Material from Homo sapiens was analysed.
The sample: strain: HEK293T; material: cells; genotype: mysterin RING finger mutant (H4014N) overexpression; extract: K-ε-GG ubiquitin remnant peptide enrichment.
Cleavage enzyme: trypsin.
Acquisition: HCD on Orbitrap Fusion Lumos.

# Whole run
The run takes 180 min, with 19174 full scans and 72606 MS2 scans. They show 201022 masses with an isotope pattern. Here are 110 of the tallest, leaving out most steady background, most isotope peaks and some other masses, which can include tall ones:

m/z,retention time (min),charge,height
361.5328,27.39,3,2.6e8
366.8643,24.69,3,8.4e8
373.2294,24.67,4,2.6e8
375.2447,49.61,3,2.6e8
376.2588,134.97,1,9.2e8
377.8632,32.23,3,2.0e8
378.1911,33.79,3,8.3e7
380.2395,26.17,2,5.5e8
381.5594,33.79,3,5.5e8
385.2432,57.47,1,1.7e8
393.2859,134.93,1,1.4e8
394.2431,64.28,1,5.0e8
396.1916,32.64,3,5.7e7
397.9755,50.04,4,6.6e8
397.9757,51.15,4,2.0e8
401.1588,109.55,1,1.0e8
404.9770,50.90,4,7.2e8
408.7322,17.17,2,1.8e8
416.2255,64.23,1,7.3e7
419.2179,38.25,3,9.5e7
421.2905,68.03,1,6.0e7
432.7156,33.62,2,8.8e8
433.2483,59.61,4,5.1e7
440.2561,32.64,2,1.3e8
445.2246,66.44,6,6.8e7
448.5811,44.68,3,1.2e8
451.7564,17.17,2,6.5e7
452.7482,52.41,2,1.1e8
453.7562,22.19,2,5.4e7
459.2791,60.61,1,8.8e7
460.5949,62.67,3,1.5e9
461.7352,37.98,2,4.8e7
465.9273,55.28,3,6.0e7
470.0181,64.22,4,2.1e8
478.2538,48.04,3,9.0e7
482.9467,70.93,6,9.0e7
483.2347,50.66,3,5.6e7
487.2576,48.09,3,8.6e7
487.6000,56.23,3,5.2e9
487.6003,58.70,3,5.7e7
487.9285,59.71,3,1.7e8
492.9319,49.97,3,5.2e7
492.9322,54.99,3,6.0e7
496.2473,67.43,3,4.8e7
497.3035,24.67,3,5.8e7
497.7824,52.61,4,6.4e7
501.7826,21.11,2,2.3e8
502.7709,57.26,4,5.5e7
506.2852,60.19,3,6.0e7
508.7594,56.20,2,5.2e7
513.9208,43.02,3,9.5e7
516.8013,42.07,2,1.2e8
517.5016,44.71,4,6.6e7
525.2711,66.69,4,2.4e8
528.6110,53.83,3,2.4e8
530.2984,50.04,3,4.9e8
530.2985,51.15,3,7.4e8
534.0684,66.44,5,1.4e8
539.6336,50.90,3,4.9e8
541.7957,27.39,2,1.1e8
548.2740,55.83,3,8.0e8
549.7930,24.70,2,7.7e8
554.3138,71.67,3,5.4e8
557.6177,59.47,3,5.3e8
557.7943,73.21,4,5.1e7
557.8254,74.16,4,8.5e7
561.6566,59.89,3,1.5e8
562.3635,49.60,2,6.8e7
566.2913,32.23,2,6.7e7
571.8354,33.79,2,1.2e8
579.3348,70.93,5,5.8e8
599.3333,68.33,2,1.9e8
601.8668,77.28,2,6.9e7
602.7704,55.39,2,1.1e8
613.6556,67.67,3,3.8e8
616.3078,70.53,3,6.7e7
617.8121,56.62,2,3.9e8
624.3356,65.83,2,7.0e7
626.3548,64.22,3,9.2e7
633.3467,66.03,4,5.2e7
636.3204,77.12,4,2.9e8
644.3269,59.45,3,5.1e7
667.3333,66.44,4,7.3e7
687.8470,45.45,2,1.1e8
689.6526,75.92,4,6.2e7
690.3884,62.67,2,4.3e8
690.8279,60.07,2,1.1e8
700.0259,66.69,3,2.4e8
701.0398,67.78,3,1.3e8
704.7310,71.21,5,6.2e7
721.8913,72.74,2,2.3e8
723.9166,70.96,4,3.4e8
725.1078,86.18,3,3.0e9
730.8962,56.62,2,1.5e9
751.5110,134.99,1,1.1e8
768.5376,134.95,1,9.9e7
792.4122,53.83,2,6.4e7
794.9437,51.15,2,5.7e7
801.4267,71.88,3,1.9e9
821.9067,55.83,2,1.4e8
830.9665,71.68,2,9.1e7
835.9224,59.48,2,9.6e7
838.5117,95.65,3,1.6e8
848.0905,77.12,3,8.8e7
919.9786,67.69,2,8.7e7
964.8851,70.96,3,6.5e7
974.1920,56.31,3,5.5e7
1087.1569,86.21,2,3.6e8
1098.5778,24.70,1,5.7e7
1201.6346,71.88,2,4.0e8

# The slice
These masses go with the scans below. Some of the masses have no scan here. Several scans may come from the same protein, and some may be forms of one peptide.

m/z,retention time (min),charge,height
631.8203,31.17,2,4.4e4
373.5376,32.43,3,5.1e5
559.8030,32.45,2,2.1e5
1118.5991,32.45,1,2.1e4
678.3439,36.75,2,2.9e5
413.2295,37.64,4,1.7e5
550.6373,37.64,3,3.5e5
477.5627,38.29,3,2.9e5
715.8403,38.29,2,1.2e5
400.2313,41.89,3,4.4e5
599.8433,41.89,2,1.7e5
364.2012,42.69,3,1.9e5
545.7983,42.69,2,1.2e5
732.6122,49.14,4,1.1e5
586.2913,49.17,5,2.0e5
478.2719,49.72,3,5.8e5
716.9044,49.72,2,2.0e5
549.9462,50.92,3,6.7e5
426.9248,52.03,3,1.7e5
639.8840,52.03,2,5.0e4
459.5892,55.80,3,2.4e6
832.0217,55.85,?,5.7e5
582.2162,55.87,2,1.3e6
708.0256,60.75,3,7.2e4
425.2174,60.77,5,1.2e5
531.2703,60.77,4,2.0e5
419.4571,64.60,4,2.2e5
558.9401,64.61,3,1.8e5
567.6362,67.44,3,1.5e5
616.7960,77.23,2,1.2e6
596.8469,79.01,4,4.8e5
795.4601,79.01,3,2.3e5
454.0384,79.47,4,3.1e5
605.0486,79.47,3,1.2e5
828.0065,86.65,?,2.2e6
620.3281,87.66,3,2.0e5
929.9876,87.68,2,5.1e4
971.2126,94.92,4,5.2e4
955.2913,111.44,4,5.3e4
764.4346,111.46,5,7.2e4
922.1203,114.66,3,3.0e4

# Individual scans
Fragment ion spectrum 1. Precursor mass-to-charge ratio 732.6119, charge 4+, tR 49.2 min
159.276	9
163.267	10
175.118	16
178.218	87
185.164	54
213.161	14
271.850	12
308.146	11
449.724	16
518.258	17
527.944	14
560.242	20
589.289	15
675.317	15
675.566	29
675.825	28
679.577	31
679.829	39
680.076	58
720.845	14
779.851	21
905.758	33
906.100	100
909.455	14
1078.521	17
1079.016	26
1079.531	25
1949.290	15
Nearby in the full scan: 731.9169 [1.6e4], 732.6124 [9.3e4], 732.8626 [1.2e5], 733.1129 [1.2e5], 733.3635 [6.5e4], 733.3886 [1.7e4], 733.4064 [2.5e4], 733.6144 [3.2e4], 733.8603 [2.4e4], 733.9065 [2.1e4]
Peak identities:
mz,ion
906.100,y23^3+i
185.164,a2
905.758,y23^3
1079.016,y18^2+i
779.851,y13^2
560.242,PGMHH internal
1078.521,y18^2
518.258,y4
175.118,y1
589.289,y5
213.161,b2
Match: VLPGMHHPIQMKPADSEK(gg)NNAVEDR
Estimated confidence: 0.85
Next best: none close
Source protein: CUGBP Elav-like family member 1 (CELF1, Q92879)

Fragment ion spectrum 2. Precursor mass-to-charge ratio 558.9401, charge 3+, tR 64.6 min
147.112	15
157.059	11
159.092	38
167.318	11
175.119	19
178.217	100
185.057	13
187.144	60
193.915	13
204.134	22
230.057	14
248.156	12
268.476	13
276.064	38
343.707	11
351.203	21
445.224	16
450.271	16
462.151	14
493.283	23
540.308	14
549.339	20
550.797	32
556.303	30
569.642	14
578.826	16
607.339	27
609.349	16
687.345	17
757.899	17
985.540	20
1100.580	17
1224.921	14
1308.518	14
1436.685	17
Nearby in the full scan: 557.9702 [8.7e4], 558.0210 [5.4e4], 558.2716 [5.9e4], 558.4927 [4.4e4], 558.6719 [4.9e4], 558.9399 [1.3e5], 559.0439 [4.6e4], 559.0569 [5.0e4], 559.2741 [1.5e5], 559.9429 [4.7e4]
Peak identities:
mz,ion
159.092,imm(W)
276.064,b2
550.797,y9^2
607.339,y10^2
493.283,y8^2
204.134,y2
351.203,y3
985.540,y8
549.339,y5
757.899,y12^2
1100.580,y9
450.271,y4
147.112,y1
462.151,b3
343.707,y6^2
Match: C(cam)DWLDGK(gg)HVVFGK
Estimated confidence: 0.99
Next best: none close
Source protein: Peptidyl-prolyl cis-trans isomerase H (PPIH, O43447)

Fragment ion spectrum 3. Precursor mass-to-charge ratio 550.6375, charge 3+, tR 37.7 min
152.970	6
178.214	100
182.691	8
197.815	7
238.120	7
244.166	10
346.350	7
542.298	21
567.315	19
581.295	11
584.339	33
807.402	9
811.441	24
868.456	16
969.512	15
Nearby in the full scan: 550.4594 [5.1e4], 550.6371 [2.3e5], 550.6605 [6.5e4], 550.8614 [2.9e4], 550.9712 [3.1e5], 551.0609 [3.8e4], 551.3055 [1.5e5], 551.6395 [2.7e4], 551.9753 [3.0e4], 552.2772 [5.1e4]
Peak identities:
mz,ion
584.339,b5
811.441,y6
567.315,b5-NH3
868.456,y7
969.512,y8
244.166,y2
Match: KIENVPTGPNNK(gg)PK
Estimated confidence: 0.90
Next best: none close
Source protein: Peptidyl-prolyl cis-trans isomerase H (PPIH, O43447)

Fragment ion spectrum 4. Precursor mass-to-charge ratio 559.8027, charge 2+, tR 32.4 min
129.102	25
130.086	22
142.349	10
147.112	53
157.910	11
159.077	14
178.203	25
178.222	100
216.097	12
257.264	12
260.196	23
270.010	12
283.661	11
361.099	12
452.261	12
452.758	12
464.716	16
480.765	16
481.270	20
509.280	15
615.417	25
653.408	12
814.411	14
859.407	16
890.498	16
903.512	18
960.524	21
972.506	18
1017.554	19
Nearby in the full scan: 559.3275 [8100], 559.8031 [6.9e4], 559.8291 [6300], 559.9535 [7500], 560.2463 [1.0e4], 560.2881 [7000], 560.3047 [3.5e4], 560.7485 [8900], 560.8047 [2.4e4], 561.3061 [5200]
Peak identities:
mz,ion
147.112,y1
615.417,y4
129.102,y1-H2O
260.196,y2
130.086,y1-NH3
960.524,y7
1017.554,y8
972.506,b8
903.512,y6
480.765,y7^2
859.407,b7
509.280,y8^2
159.077,b2
216.097,b3
452.261,y6^2
Match: TGGC(cam)QK(gg)LIK
Estimated confidence: 0.99
Next best: none close
Source protein: Ubiquitin carboxyl-terminal hydrolase 10 (USP10, Q14694)

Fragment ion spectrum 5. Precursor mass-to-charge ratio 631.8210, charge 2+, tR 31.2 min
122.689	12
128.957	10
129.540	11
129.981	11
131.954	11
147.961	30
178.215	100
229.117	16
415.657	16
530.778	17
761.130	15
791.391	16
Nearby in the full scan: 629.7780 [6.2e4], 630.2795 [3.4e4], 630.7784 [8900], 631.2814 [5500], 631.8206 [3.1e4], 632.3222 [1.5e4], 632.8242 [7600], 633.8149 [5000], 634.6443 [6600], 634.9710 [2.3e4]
Peak identities:
mz,ion
791.391,y6
229.117,b2
Match: VETAADGK(gg)TTR
Estimated confidence: 0.60
Next best: none close
Source protein: General transcription factor IIE subunit 1 (GTF2E1, P29083), if the peptide is right

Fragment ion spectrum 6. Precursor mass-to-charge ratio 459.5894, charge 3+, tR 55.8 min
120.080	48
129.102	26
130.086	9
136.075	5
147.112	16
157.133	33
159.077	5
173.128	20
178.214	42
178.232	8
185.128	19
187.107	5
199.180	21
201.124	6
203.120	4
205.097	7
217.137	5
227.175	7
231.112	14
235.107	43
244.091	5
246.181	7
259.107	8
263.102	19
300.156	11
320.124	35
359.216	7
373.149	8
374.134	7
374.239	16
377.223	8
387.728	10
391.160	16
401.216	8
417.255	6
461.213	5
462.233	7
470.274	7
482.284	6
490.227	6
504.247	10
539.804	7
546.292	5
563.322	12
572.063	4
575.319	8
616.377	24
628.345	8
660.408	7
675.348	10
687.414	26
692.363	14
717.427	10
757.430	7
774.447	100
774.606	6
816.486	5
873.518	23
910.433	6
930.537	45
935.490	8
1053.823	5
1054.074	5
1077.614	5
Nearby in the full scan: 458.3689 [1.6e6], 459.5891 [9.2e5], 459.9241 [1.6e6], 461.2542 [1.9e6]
Peak identities:
mz,ion
774.447,y6
120.080,imm(F)
930.537,y8
235.107,DF-CO internal
320.124,DFG internal
157.133,a2
129.102,y1-H2O
687.414,y5
616.377,y4
873.518,y7
185.128,b2
263.102,DF internal
147.112,y1
391.160,ADFG internal
374.239,y3
300.156,b3
504.247,b5
387.728,y6^2
130.086,y1-NH3
401.216,SAK(gg) internal
205.097,FG internal
470.274,K(gg)NL internal
159.077,SA internal
1077.614,y9
187.107,VS internal
Match: LADFGVSAK(gg)NLK
Estimated confidence: 0.99
Next best: none close
Source protein: Serine/threonine-protein kinase 10 (STK10, O94804)

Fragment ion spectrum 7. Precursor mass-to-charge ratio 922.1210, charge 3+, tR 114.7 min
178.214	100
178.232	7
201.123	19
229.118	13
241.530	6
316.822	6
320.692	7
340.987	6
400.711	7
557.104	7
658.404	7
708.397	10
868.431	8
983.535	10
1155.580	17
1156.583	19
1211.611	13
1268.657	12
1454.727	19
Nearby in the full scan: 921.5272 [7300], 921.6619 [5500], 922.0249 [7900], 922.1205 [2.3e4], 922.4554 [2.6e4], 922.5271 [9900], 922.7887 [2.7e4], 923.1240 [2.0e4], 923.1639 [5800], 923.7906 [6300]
Peak identities:
mz,ion
1454.727,y13
201.123,a2
1156.583,y10+i
1155.580,y10
229.118,b2
1268.657,y11
983.535,y8
708.397,y5
Match: DLDPNEVWEIVGELGDGAFGK(gg)VYK
Estimated confidence: 0.85
Next best: none close
Source protein: Serine/threonine-protein kinase 10 (STK10, O94804)

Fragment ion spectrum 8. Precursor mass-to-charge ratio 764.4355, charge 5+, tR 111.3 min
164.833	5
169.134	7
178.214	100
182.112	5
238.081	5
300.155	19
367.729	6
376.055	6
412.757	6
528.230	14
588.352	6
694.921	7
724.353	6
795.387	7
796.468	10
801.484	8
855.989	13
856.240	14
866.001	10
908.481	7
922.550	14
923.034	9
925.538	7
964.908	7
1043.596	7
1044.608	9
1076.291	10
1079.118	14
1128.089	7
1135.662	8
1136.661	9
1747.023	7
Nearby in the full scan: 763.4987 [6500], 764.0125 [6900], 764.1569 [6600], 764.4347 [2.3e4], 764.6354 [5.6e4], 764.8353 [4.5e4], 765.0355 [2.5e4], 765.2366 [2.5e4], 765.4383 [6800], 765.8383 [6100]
Peak identities:
mz,ion
300.155,b3
1079.118,y19^2
922.550,y16^2
528.230,PVSED internal
796.468,y7
866.001,y15^2
1044.608,y9-NH3
801.484,y14^2
1135.662,y20^2
694.921,y12^2
964.908,y25^3
1043.596,y18^2
Match: EGLVPVSEDPVAIK(gg)IAELLENVTLIHKPVSLQPR
Estimated confidence: 0.90
Next best: none close
Source protein: Ubiquitin carboxyl-terminal hydrolase 10 (USP10, Q14694)

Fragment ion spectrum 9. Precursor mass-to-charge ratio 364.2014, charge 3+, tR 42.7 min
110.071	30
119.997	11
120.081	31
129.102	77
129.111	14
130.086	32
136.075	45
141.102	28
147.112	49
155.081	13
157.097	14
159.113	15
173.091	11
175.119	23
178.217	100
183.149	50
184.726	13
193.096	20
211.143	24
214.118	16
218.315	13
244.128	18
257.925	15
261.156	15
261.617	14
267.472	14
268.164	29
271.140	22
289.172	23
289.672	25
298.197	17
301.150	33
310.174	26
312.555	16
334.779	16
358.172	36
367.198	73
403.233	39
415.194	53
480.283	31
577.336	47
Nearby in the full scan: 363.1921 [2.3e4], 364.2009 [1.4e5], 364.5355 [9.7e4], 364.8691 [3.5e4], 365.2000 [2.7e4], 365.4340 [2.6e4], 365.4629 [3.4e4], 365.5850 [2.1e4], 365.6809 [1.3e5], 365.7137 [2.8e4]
Peak identities:
mz,ion
129.102,y1-H2O
367.198,y3
415.194,b3
147.112,y1
577.336,y5
136.075,imm(Y)
358.172,b2
130.086,y1-NH3
480.283,y4
268.164,PIG internal
310.174,y2
289.172,y5^2
Match: K(gg)DGVPIGYK
Estimated confidence: 0.99
Next best: none close
Source protein: Peptidyl-prolyl cis-trans isomerase H (PPIH, O43447)

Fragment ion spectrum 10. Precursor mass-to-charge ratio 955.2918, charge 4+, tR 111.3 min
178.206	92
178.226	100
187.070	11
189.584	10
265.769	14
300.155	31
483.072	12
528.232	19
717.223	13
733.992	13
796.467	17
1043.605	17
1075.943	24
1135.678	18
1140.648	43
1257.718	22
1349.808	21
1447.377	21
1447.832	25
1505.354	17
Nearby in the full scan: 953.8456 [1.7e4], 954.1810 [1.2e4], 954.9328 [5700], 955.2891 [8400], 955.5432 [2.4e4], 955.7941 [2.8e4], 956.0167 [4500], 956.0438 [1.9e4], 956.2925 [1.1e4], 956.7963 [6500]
The same neutral mass as scan 8, in a different charge state and at about the same time. The peaks in common include that scan's b3, y7 and y18^2.
Peak identities:
mz,ion
1140.648,y30^3
300.155,b3
528.232,PVSED internal
1043.605,y18^2
796.467,y7
187.070,b2
Match: EGLVPVSEDPVAIK(gg)IAELLENVTLIHKPVSLQPR
Estimated confidence: 0.55
Next best: none close
Source protein: Ubiquitin carboxyl-terminal hydrolase 10 (USP10, Q14694), if the peptide is right

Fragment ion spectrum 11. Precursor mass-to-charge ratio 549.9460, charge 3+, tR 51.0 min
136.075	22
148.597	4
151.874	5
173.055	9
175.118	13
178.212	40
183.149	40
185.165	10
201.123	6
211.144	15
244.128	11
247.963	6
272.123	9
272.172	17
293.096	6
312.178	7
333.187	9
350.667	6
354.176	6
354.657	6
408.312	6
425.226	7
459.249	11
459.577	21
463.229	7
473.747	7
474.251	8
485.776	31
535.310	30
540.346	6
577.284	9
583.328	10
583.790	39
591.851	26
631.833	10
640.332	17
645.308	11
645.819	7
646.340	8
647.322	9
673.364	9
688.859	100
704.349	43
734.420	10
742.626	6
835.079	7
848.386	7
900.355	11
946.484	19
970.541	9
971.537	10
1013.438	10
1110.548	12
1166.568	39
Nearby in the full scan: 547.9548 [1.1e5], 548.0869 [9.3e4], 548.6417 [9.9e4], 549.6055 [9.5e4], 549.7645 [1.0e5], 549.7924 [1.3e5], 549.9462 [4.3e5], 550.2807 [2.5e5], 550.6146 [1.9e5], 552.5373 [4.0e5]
Peak identities:
mz,ion
688.859,y11^2
704.349,y6
183.149,PI-CO internal
1166.568,y9
583.790,y9^2
136.075,imm(Y)
459.577,y11^3
946.484,y7
640.332,y10^2
211.144,PI internal
175.118,y1
459.249,y3
244.128,a3
272.123,b3
647.322,y5
173.055,b2
673.364,PIGYK(gg) internal
474.251,y7^2+i
473.747,y7^2
463.229,GYK(gg) internal
312.178,y2
Match: DGVPIGYK(gg)GSTFHR
Estimated confidence: 0.99
Next best: none close
Source protein: Peptidyl-prolyl cis-trans isomerase H (PPIH, O43447)

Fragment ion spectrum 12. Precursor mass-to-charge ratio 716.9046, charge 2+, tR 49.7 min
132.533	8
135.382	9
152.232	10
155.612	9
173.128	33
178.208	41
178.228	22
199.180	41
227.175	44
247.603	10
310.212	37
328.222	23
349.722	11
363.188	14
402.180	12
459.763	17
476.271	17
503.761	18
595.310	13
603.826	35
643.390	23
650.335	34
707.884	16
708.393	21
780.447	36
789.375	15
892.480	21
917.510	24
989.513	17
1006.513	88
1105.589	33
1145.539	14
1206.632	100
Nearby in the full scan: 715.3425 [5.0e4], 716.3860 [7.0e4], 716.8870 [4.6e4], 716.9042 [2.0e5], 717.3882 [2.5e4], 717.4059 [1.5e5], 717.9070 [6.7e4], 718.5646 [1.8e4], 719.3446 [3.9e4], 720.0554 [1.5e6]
Peak identities:
mz,ion
1206.632,y10
1006.513,y8
227.175,b2
199.180,a2
310.212,b3-H2O
650.335,y6
1105.589,y9
328.222,b3
892.480,y7
708.393,precursor-NH3^2
503.761,y8^2
476.271,y4
363.188,y3
595.310,y10-NH3^2
Match: LLTVNK(gg)SSLSEK
Estimated confidence: 0.99
Next best: none close
Source protein: Ubiquitin carboxyl-terminal hydrolase 10 (USP10, Q14694)

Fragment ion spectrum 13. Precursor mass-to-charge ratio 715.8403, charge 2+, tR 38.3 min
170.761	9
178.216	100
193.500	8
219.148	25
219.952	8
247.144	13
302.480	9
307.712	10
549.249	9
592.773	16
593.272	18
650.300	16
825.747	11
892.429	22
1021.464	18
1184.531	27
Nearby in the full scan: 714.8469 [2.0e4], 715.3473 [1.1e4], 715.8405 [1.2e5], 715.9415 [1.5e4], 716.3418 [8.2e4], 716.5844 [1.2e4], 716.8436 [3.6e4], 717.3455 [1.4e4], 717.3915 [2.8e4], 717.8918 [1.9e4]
Peak identities:
mz,ion
1184.531,y9
219.148,a2
892.429,y7
593.272,y9^2+i
1021.464,y8
650.300,y6
592.773,y9^2
247.144,b2
549.249,y5
Match: FVYEK(gg)TGGC(cam)QK
Estimated confidence: 0.99
Next best: none close
Source protein: Ubiquitin carboxyl-terminal hydrolase 10 (USP10, Q14694)

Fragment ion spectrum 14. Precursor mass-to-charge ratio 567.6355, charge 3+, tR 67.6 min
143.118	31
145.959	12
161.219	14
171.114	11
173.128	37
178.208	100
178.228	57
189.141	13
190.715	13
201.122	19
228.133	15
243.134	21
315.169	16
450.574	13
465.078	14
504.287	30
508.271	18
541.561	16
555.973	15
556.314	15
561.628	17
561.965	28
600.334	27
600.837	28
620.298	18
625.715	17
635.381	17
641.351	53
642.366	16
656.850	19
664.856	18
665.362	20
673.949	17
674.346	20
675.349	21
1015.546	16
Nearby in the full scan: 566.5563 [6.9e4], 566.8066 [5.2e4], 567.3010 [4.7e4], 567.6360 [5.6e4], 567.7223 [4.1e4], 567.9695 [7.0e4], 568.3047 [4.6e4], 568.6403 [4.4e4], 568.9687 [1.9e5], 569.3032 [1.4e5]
Peak identities:
mz,ion
641.351,y4
504.287,y3
561.965,precursor-NH3^3
600.837,y9^2+i
600.334,y9^2
665.362,y10^2+i
508.271,y7^2
664.856,y10^2
561.628,precursor-H2O^3
1015.546,y7
556.314,y8-NH3^2
Match: QMLEALNFLHSK(gg)R
Estimated confidence: 0.90
Next best: none close
Source protein: Serine/threonine-protein kinase 10 (STK10, O94804)

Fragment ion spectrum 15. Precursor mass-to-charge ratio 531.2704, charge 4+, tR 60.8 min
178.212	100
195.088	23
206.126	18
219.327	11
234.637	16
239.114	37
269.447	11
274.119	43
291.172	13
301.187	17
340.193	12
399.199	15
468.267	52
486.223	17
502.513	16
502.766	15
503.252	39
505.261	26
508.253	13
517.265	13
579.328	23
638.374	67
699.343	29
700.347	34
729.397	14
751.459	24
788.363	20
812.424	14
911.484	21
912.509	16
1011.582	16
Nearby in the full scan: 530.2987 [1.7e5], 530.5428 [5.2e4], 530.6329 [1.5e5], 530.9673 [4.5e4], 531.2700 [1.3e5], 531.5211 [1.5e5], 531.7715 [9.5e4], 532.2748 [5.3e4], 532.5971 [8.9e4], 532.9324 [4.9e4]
Peak identities:
mz,ion
638.374,y6
468.267,y4
274.119,a2
751.459,y7
206.126,y3^2
502.513,y16^4
234.637,y4^2
502.766,y16^4+i
Match: DWK(gg)NQDHYAVLGLGHVR
Estimated confidence: 0.90
Next best: none close
Source protein: DnaJ homolog subfamily C member 2 (DNAJC2, Q99543)

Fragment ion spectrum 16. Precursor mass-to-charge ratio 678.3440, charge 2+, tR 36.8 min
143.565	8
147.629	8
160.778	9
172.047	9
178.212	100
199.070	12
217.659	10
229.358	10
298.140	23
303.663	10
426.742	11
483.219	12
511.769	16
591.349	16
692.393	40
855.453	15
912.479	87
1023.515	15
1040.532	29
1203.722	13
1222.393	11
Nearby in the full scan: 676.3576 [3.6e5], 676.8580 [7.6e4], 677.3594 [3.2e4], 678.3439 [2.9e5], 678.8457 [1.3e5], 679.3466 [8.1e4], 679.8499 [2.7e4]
Peak identities:
mz,ion
912.479,y7
692.393,y5
1040.532,y8
298.140,b3-H2O
591.349,y4
511.769,y8-H2O^2
855.453,y6
1023.515,y8-NH3
199.070,b2-H2O
483.219,b5-H2O
Match: ESVQGYTTK(gg)TK
Estimated confidence: 0.80
Next best: ESVQGYTTKTK(gg) (0.20)
Positional isomers that this scan does not fully resolve.
Source protein: Ubiquitin carboxyl-terminal hydrolase 10 (USP10, Q14694)

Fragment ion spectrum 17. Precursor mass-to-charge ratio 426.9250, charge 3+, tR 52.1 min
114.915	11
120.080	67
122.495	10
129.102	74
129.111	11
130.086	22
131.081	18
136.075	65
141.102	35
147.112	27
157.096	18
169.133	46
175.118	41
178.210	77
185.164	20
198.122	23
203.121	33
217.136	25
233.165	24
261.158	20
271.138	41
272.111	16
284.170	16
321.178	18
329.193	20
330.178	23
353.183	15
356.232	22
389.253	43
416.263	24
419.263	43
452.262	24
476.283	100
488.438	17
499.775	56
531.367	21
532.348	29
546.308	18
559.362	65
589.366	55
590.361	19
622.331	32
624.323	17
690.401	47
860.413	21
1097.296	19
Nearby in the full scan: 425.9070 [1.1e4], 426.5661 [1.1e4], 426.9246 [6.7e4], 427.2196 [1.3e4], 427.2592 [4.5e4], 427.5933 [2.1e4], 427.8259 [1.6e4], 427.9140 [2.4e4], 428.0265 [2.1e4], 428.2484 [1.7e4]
Peak identities:
mz,ion
476.283,y3
129.102,y1-H2O
120.080,imm(F)
559.362,b5
589.366,y4
690.401,b6
389.253,b3
147.112,y1
130.086,y1-NH3
531.367,a5
Match: KLFIGMISK(gg)K
Estimated confidence: 0.95
Next best: none close
Source protein: CUGBP Elav-like family member 1 (CELF1, Q92879)

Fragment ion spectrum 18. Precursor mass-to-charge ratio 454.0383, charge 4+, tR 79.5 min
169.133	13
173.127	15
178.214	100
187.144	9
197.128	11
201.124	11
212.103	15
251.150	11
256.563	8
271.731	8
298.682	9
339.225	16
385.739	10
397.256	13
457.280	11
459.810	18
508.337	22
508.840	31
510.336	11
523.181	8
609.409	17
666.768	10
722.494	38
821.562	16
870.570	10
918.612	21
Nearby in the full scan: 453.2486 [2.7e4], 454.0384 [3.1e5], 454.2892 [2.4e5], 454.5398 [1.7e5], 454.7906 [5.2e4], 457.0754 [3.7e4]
Peak identities:
mz,ion
722.494,y6
508.337,y9^2
918.612,y8
459.810,y8^2
609.409,y5
339.225,y9^3
821.562,y7
173.127,a2
397.256,y3
169.133,PV-CO internal
201.124,b2
197.128,PV internal
251.150,LH internal
510.336,y4
Match: VTLEK(gg)LPPVLVLHLK
Estimated confidence: 0.99
Next best: none close
Source protein: Ubiquitin carboxyl-terminal hydrolase 10 (USP10, Q14694)

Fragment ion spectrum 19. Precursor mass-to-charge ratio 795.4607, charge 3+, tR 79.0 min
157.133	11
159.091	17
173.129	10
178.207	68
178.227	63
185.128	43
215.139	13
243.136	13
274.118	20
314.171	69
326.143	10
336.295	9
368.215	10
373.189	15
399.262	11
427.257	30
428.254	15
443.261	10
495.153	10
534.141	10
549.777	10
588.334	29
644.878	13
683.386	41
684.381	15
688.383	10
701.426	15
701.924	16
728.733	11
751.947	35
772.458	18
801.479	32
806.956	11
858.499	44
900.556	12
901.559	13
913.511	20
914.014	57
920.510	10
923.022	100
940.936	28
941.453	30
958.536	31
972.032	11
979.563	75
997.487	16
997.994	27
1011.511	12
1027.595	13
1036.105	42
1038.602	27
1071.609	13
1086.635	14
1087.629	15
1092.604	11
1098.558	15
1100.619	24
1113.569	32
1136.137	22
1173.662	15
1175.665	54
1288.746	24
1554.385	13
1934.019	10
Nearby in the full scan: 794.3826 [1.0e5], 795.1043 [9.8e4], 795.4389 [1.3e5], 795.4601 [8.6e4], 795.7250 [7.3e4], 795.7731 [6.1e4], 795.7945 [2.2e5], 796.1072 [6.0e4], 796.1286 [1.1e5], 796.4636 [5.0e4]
Peak identities:
mz,ion
923.022,y15^2
979.563,y16^2
314.171,b3
914.014,y15-H2O^2
1175.665,y9
858.499,y14^2
185.128,b2
1036.105,y17^2
751.947,y12^2
801.479,y13^2
427.257,b4
588.334,y9^2
1038.602,y8
1288.746,y10
1100.619,y18^2
1136.137,y19^2
701.924,y11^2+i
428.254,NVTL internal
701.426,y11^2
215.139,TL internal
243.136,EL internal
644.878,y10^2
1027.595,y17-NH3^2
399.262,a4
157.133,a2
Match: IAELLENVTLIHK(gg)PVSLQPR
Estimated confidence: 0.99
Next best: none close
Source protein: Ubiquitin carboxyl-terminal hydrolase 10 (USP10, Q14694)

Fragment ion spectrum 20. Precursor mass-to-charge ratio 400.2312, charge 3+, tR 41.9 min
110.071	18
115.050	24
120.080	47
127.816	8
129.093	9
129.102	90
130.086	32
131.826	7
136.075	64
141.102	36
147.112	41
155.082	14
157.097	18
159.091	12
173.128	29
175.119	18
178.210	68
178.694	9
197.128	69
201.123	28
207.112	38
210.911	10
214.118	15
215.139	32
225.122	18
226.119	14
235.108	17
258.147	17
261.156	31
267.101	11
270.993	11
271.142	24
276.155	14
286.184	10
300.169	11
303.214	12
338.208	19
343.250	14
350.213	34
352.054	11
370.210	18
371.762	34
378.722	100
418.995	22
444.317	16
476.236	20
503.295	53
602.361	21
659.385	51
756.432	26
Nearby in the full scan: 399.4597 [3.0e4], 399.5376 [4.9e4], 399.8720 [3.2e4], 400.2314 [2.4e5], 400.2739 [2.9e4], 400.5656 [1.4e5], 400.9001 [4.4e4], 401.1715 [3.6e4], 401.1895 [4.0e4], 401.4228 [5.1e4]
Peak identities:
mz,ion
378.722,y6^2
129.102,y1-H2O
503.295,y3
659.385,y5
147.112,y1
215.139,a2
130.086,y1-NH3
261.156,y2
756.432,y6
602.361,y4
338.208,b3-H2O
225.122,b2-H2O
370.210,y6-NH3^2
Match: ELLSPGVK(gg)NK
Estimated confidence: 0.99
Next best: none close
Source protein: Ubiquitin carboxyl-terminal hydrolase 10 (USP10, Q14694)

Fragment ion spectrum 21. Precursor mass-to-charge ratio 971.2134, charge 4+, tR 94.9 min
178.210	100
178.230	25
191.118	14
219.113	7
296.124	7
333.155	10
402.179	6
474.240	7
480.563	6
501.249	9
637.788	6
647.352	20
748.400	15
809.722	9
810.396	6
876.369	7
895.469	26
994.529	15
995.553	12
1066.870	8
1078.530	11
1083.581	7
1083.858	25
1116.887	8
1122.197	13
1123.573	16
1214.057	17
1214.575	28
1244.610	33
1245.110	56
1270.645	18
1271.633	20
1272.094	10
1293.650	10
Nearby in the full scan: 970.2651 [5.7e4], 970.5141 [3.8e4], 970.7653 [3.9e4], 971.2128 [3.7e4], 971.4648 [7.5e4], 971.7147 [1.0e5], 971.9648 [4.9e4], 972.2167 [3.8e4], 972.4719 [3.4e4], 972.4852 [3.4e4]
Peak identities:
mz,ion
1245.110,y20^2+i
1244.610,y20^2
895.469,y7
647.352,y5
1270.645,y10
1123.573,y9
994.529,y8
748.400,y6
191.118,a2
333.155,b3
501.249,b5-H2O
219.113,b2
402.179,b4-H2O
Match: AFNSVDPTFDNSVPSKSEAK(gg)DNFFEVFTPVFER
Estimated confidence: 0.50
Next best: AFNSVDPTFDNSVPSK(gg)SEAKDNFFEVFTPVFER (0.40)
Positional isomers that this scan does not fully resolve.
Source protein: DnaJ homolog subfamily C member 2 (DNAJC2, Q99543)

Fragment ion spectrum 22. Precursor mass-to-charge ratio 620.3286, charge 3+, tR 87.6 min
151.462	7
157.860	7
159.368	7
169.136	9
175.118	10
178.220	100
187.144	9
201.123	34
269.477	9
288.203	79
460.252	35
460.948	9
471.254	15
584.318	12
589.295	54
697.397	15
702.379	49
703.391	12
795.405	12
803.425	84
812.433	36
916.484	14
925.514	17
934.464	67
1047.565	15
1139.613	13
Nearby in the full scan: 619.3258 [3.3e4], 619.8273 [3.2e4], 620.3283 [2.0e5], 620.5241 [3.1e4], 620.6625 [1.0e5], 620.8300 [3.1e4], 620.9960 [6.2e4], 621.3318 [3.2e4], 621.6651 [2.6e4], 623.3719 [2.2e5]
Peak identities:
mz,ion
803.425,y7
288.203,y2
934.464,y8
589.295,y5
702.379,y6
812.433,b7
460.252,y4
201.123,a2
925.514,b8
1047.565,y9
471.254,b3
795.405,b7-NH3
175.118,y1
Match: DLK(gg)AGNVLMTLEGDIR
Estimated confidence: 0.99
Next best: none close
Source protein: Serine/threonine-protein kinase 10 (STK10, O94804)

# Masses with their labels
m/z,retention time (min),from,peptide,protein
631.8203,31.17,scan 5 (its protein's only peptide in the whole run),VETAADGK(gg)TTR (uncertain),"GTF2E1, if the peptide is right (rests on one peptide)"
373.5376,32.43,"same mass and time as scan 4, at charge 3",TGGC(cam)QK(gg)LIK,USP10
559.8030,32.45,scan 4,TGGC(cam)QK(gg)LIK,USP10
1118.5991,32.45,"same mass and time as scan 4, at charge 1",TGGC(cam)QK(gg)LIK,USP10
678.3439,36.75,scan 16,ESVQGYTTK(gg)TK (site uncertain),USP10
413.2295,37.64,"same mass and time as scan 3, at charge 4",KIENVPTGPNNK(gg)PK,PPIH
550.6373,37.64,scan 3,KIENVPTGPNNK(gg)PK,PPIH
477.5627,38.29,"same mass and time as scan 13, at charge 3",FVYEK(gg)TGGC(cam)QK,USP10
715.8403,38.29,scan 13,FVYEK(gg)TGGC(cam)QK,USP10
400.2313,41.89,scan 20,ELLSPGVK(gg)NK,USP10
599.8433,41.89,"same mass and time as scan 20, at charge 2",ELLSPGVK(gg)NK,USP10
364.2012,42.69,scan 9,K(gg)DGVPIGYK,PPIH
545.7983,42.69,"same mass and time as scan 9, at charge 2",K(gg)DGVPIGYK,PPIH
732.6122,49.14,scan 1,VLPGMHHPIQMKPADSEK(gg)NNAVEDR,CELF1
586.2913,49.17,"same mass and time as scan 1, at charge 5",VLPGMHHPIQMKPADSEK(gg)NNAVEDR,CELF1
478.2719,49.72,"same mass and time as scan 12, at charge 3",LLTVNK(gg)SSLSEK,USP10
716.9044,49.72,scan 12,LLTVNK(gg)SSLSEK,USP10
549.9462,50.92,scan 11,DGVPIGYK(gg)GSTFHR,PPIH
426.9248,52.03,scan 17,KLFIGMISK(gg)K,CELF1
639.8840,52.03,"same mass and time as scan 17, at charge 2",KLFIGMISK(gg)K,CELF1
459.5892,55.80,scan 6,LADFGVSAK(gg)NLK,STK10
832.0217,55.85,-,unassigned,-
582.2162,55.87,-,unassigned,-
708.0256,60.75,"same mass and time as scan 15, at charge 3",DWK(gg)NQDHYAVLGLGHVR,DNAJC2
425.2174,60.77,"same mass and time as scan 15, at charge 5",DWK(gg)NQDHYAVLGLGHVR,DNAJC2
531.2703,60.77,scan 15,DWK(gg)NQDHYAVLGLGHVR,DNAJC2
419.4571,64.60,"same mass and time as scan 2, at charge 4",C(cam)DWLDGK(gg)HVVFGK,PPIH
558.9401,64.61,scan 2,C(cam)DWLDGK(gg)HVVFGK,PPIH
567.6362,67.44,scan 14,QMLEALNFLHSK(gg)R,STK10
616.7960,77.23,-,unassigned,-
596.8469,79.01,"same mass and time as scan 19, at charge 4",IAELLENVTLIHK(gg)PVSLQPR,USP10
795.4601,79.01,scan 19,IAELLENVTLIHK(gg)PVSLQPR,USP10
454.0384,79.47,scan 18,VTLEK(gg)LPPVLVLHLK,USP10
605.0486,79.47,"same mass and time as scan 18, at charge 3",VTLEK(gg)LPPVLVLHLK,USP10
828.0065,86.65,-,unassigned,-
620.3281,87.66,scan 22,DLK(gg)AGNVLMTLEGDIR,STK10
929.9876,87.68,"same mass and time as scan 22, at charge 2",DLK(gg)AGNVLMTLEGDIR,STK10
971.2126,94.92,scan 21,AFNSVDPTFDNSVPSKSEAK(gg)DNFFEVFTPVFER (site uncertain),DNAJC2
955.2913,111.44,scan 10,EGLVPVSEDPVAIK(gg)IAELLENVTLIHKPVSLQPR (uncertain),"USP10, if the peptide is right"
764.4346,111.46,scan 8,EGLVPVSEDPVAIK(gg)IAELLENVTLIHKPVSLQPR,USP10
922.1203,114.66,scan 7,DLDPNEVWEIVGELGDGAFGK(gg)VYK,STK10

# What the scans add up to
- Scans 1 and 17: 2 peptides of CUGBP Elav-like family member 1 (CELF1, Q92879). These scans cover residues 84-118 of its 486 residues.
- Scans 2, 3, 9 and 11: 4 peptides of Peptidyl-prolyl cis-trans isomerase H (PPIH, O43447). These scans cover residues 53-67, 131-143 and 153-166 of its 177 residues.
- Scans 4, 8, 12, 13, 16, 18, 19 and 20: 8 peptides of Ubiquitin carboxyl-terminal hydrolase 10 (USP10, Q14694). These scans cover residues 382-415, 507-518, 654-664, 673-687, 689-702 and 715-724 of its 798 residues. Scan 10 may belong here too.
- Scans 6, 7, 14 and 22: 4 peptides of Serine/threonine-protein kinase 10 (STK10, O94804). These scans cover residues 29-52, 140-152 and 157-184 of its 968 residues.
- Scans 15 and 21: 2 peptides of DnaJ homolog subfamily C member 2 (DNAJC2, Q99543). These scans cover residues 83-99 and 156-188 of its 621 residues.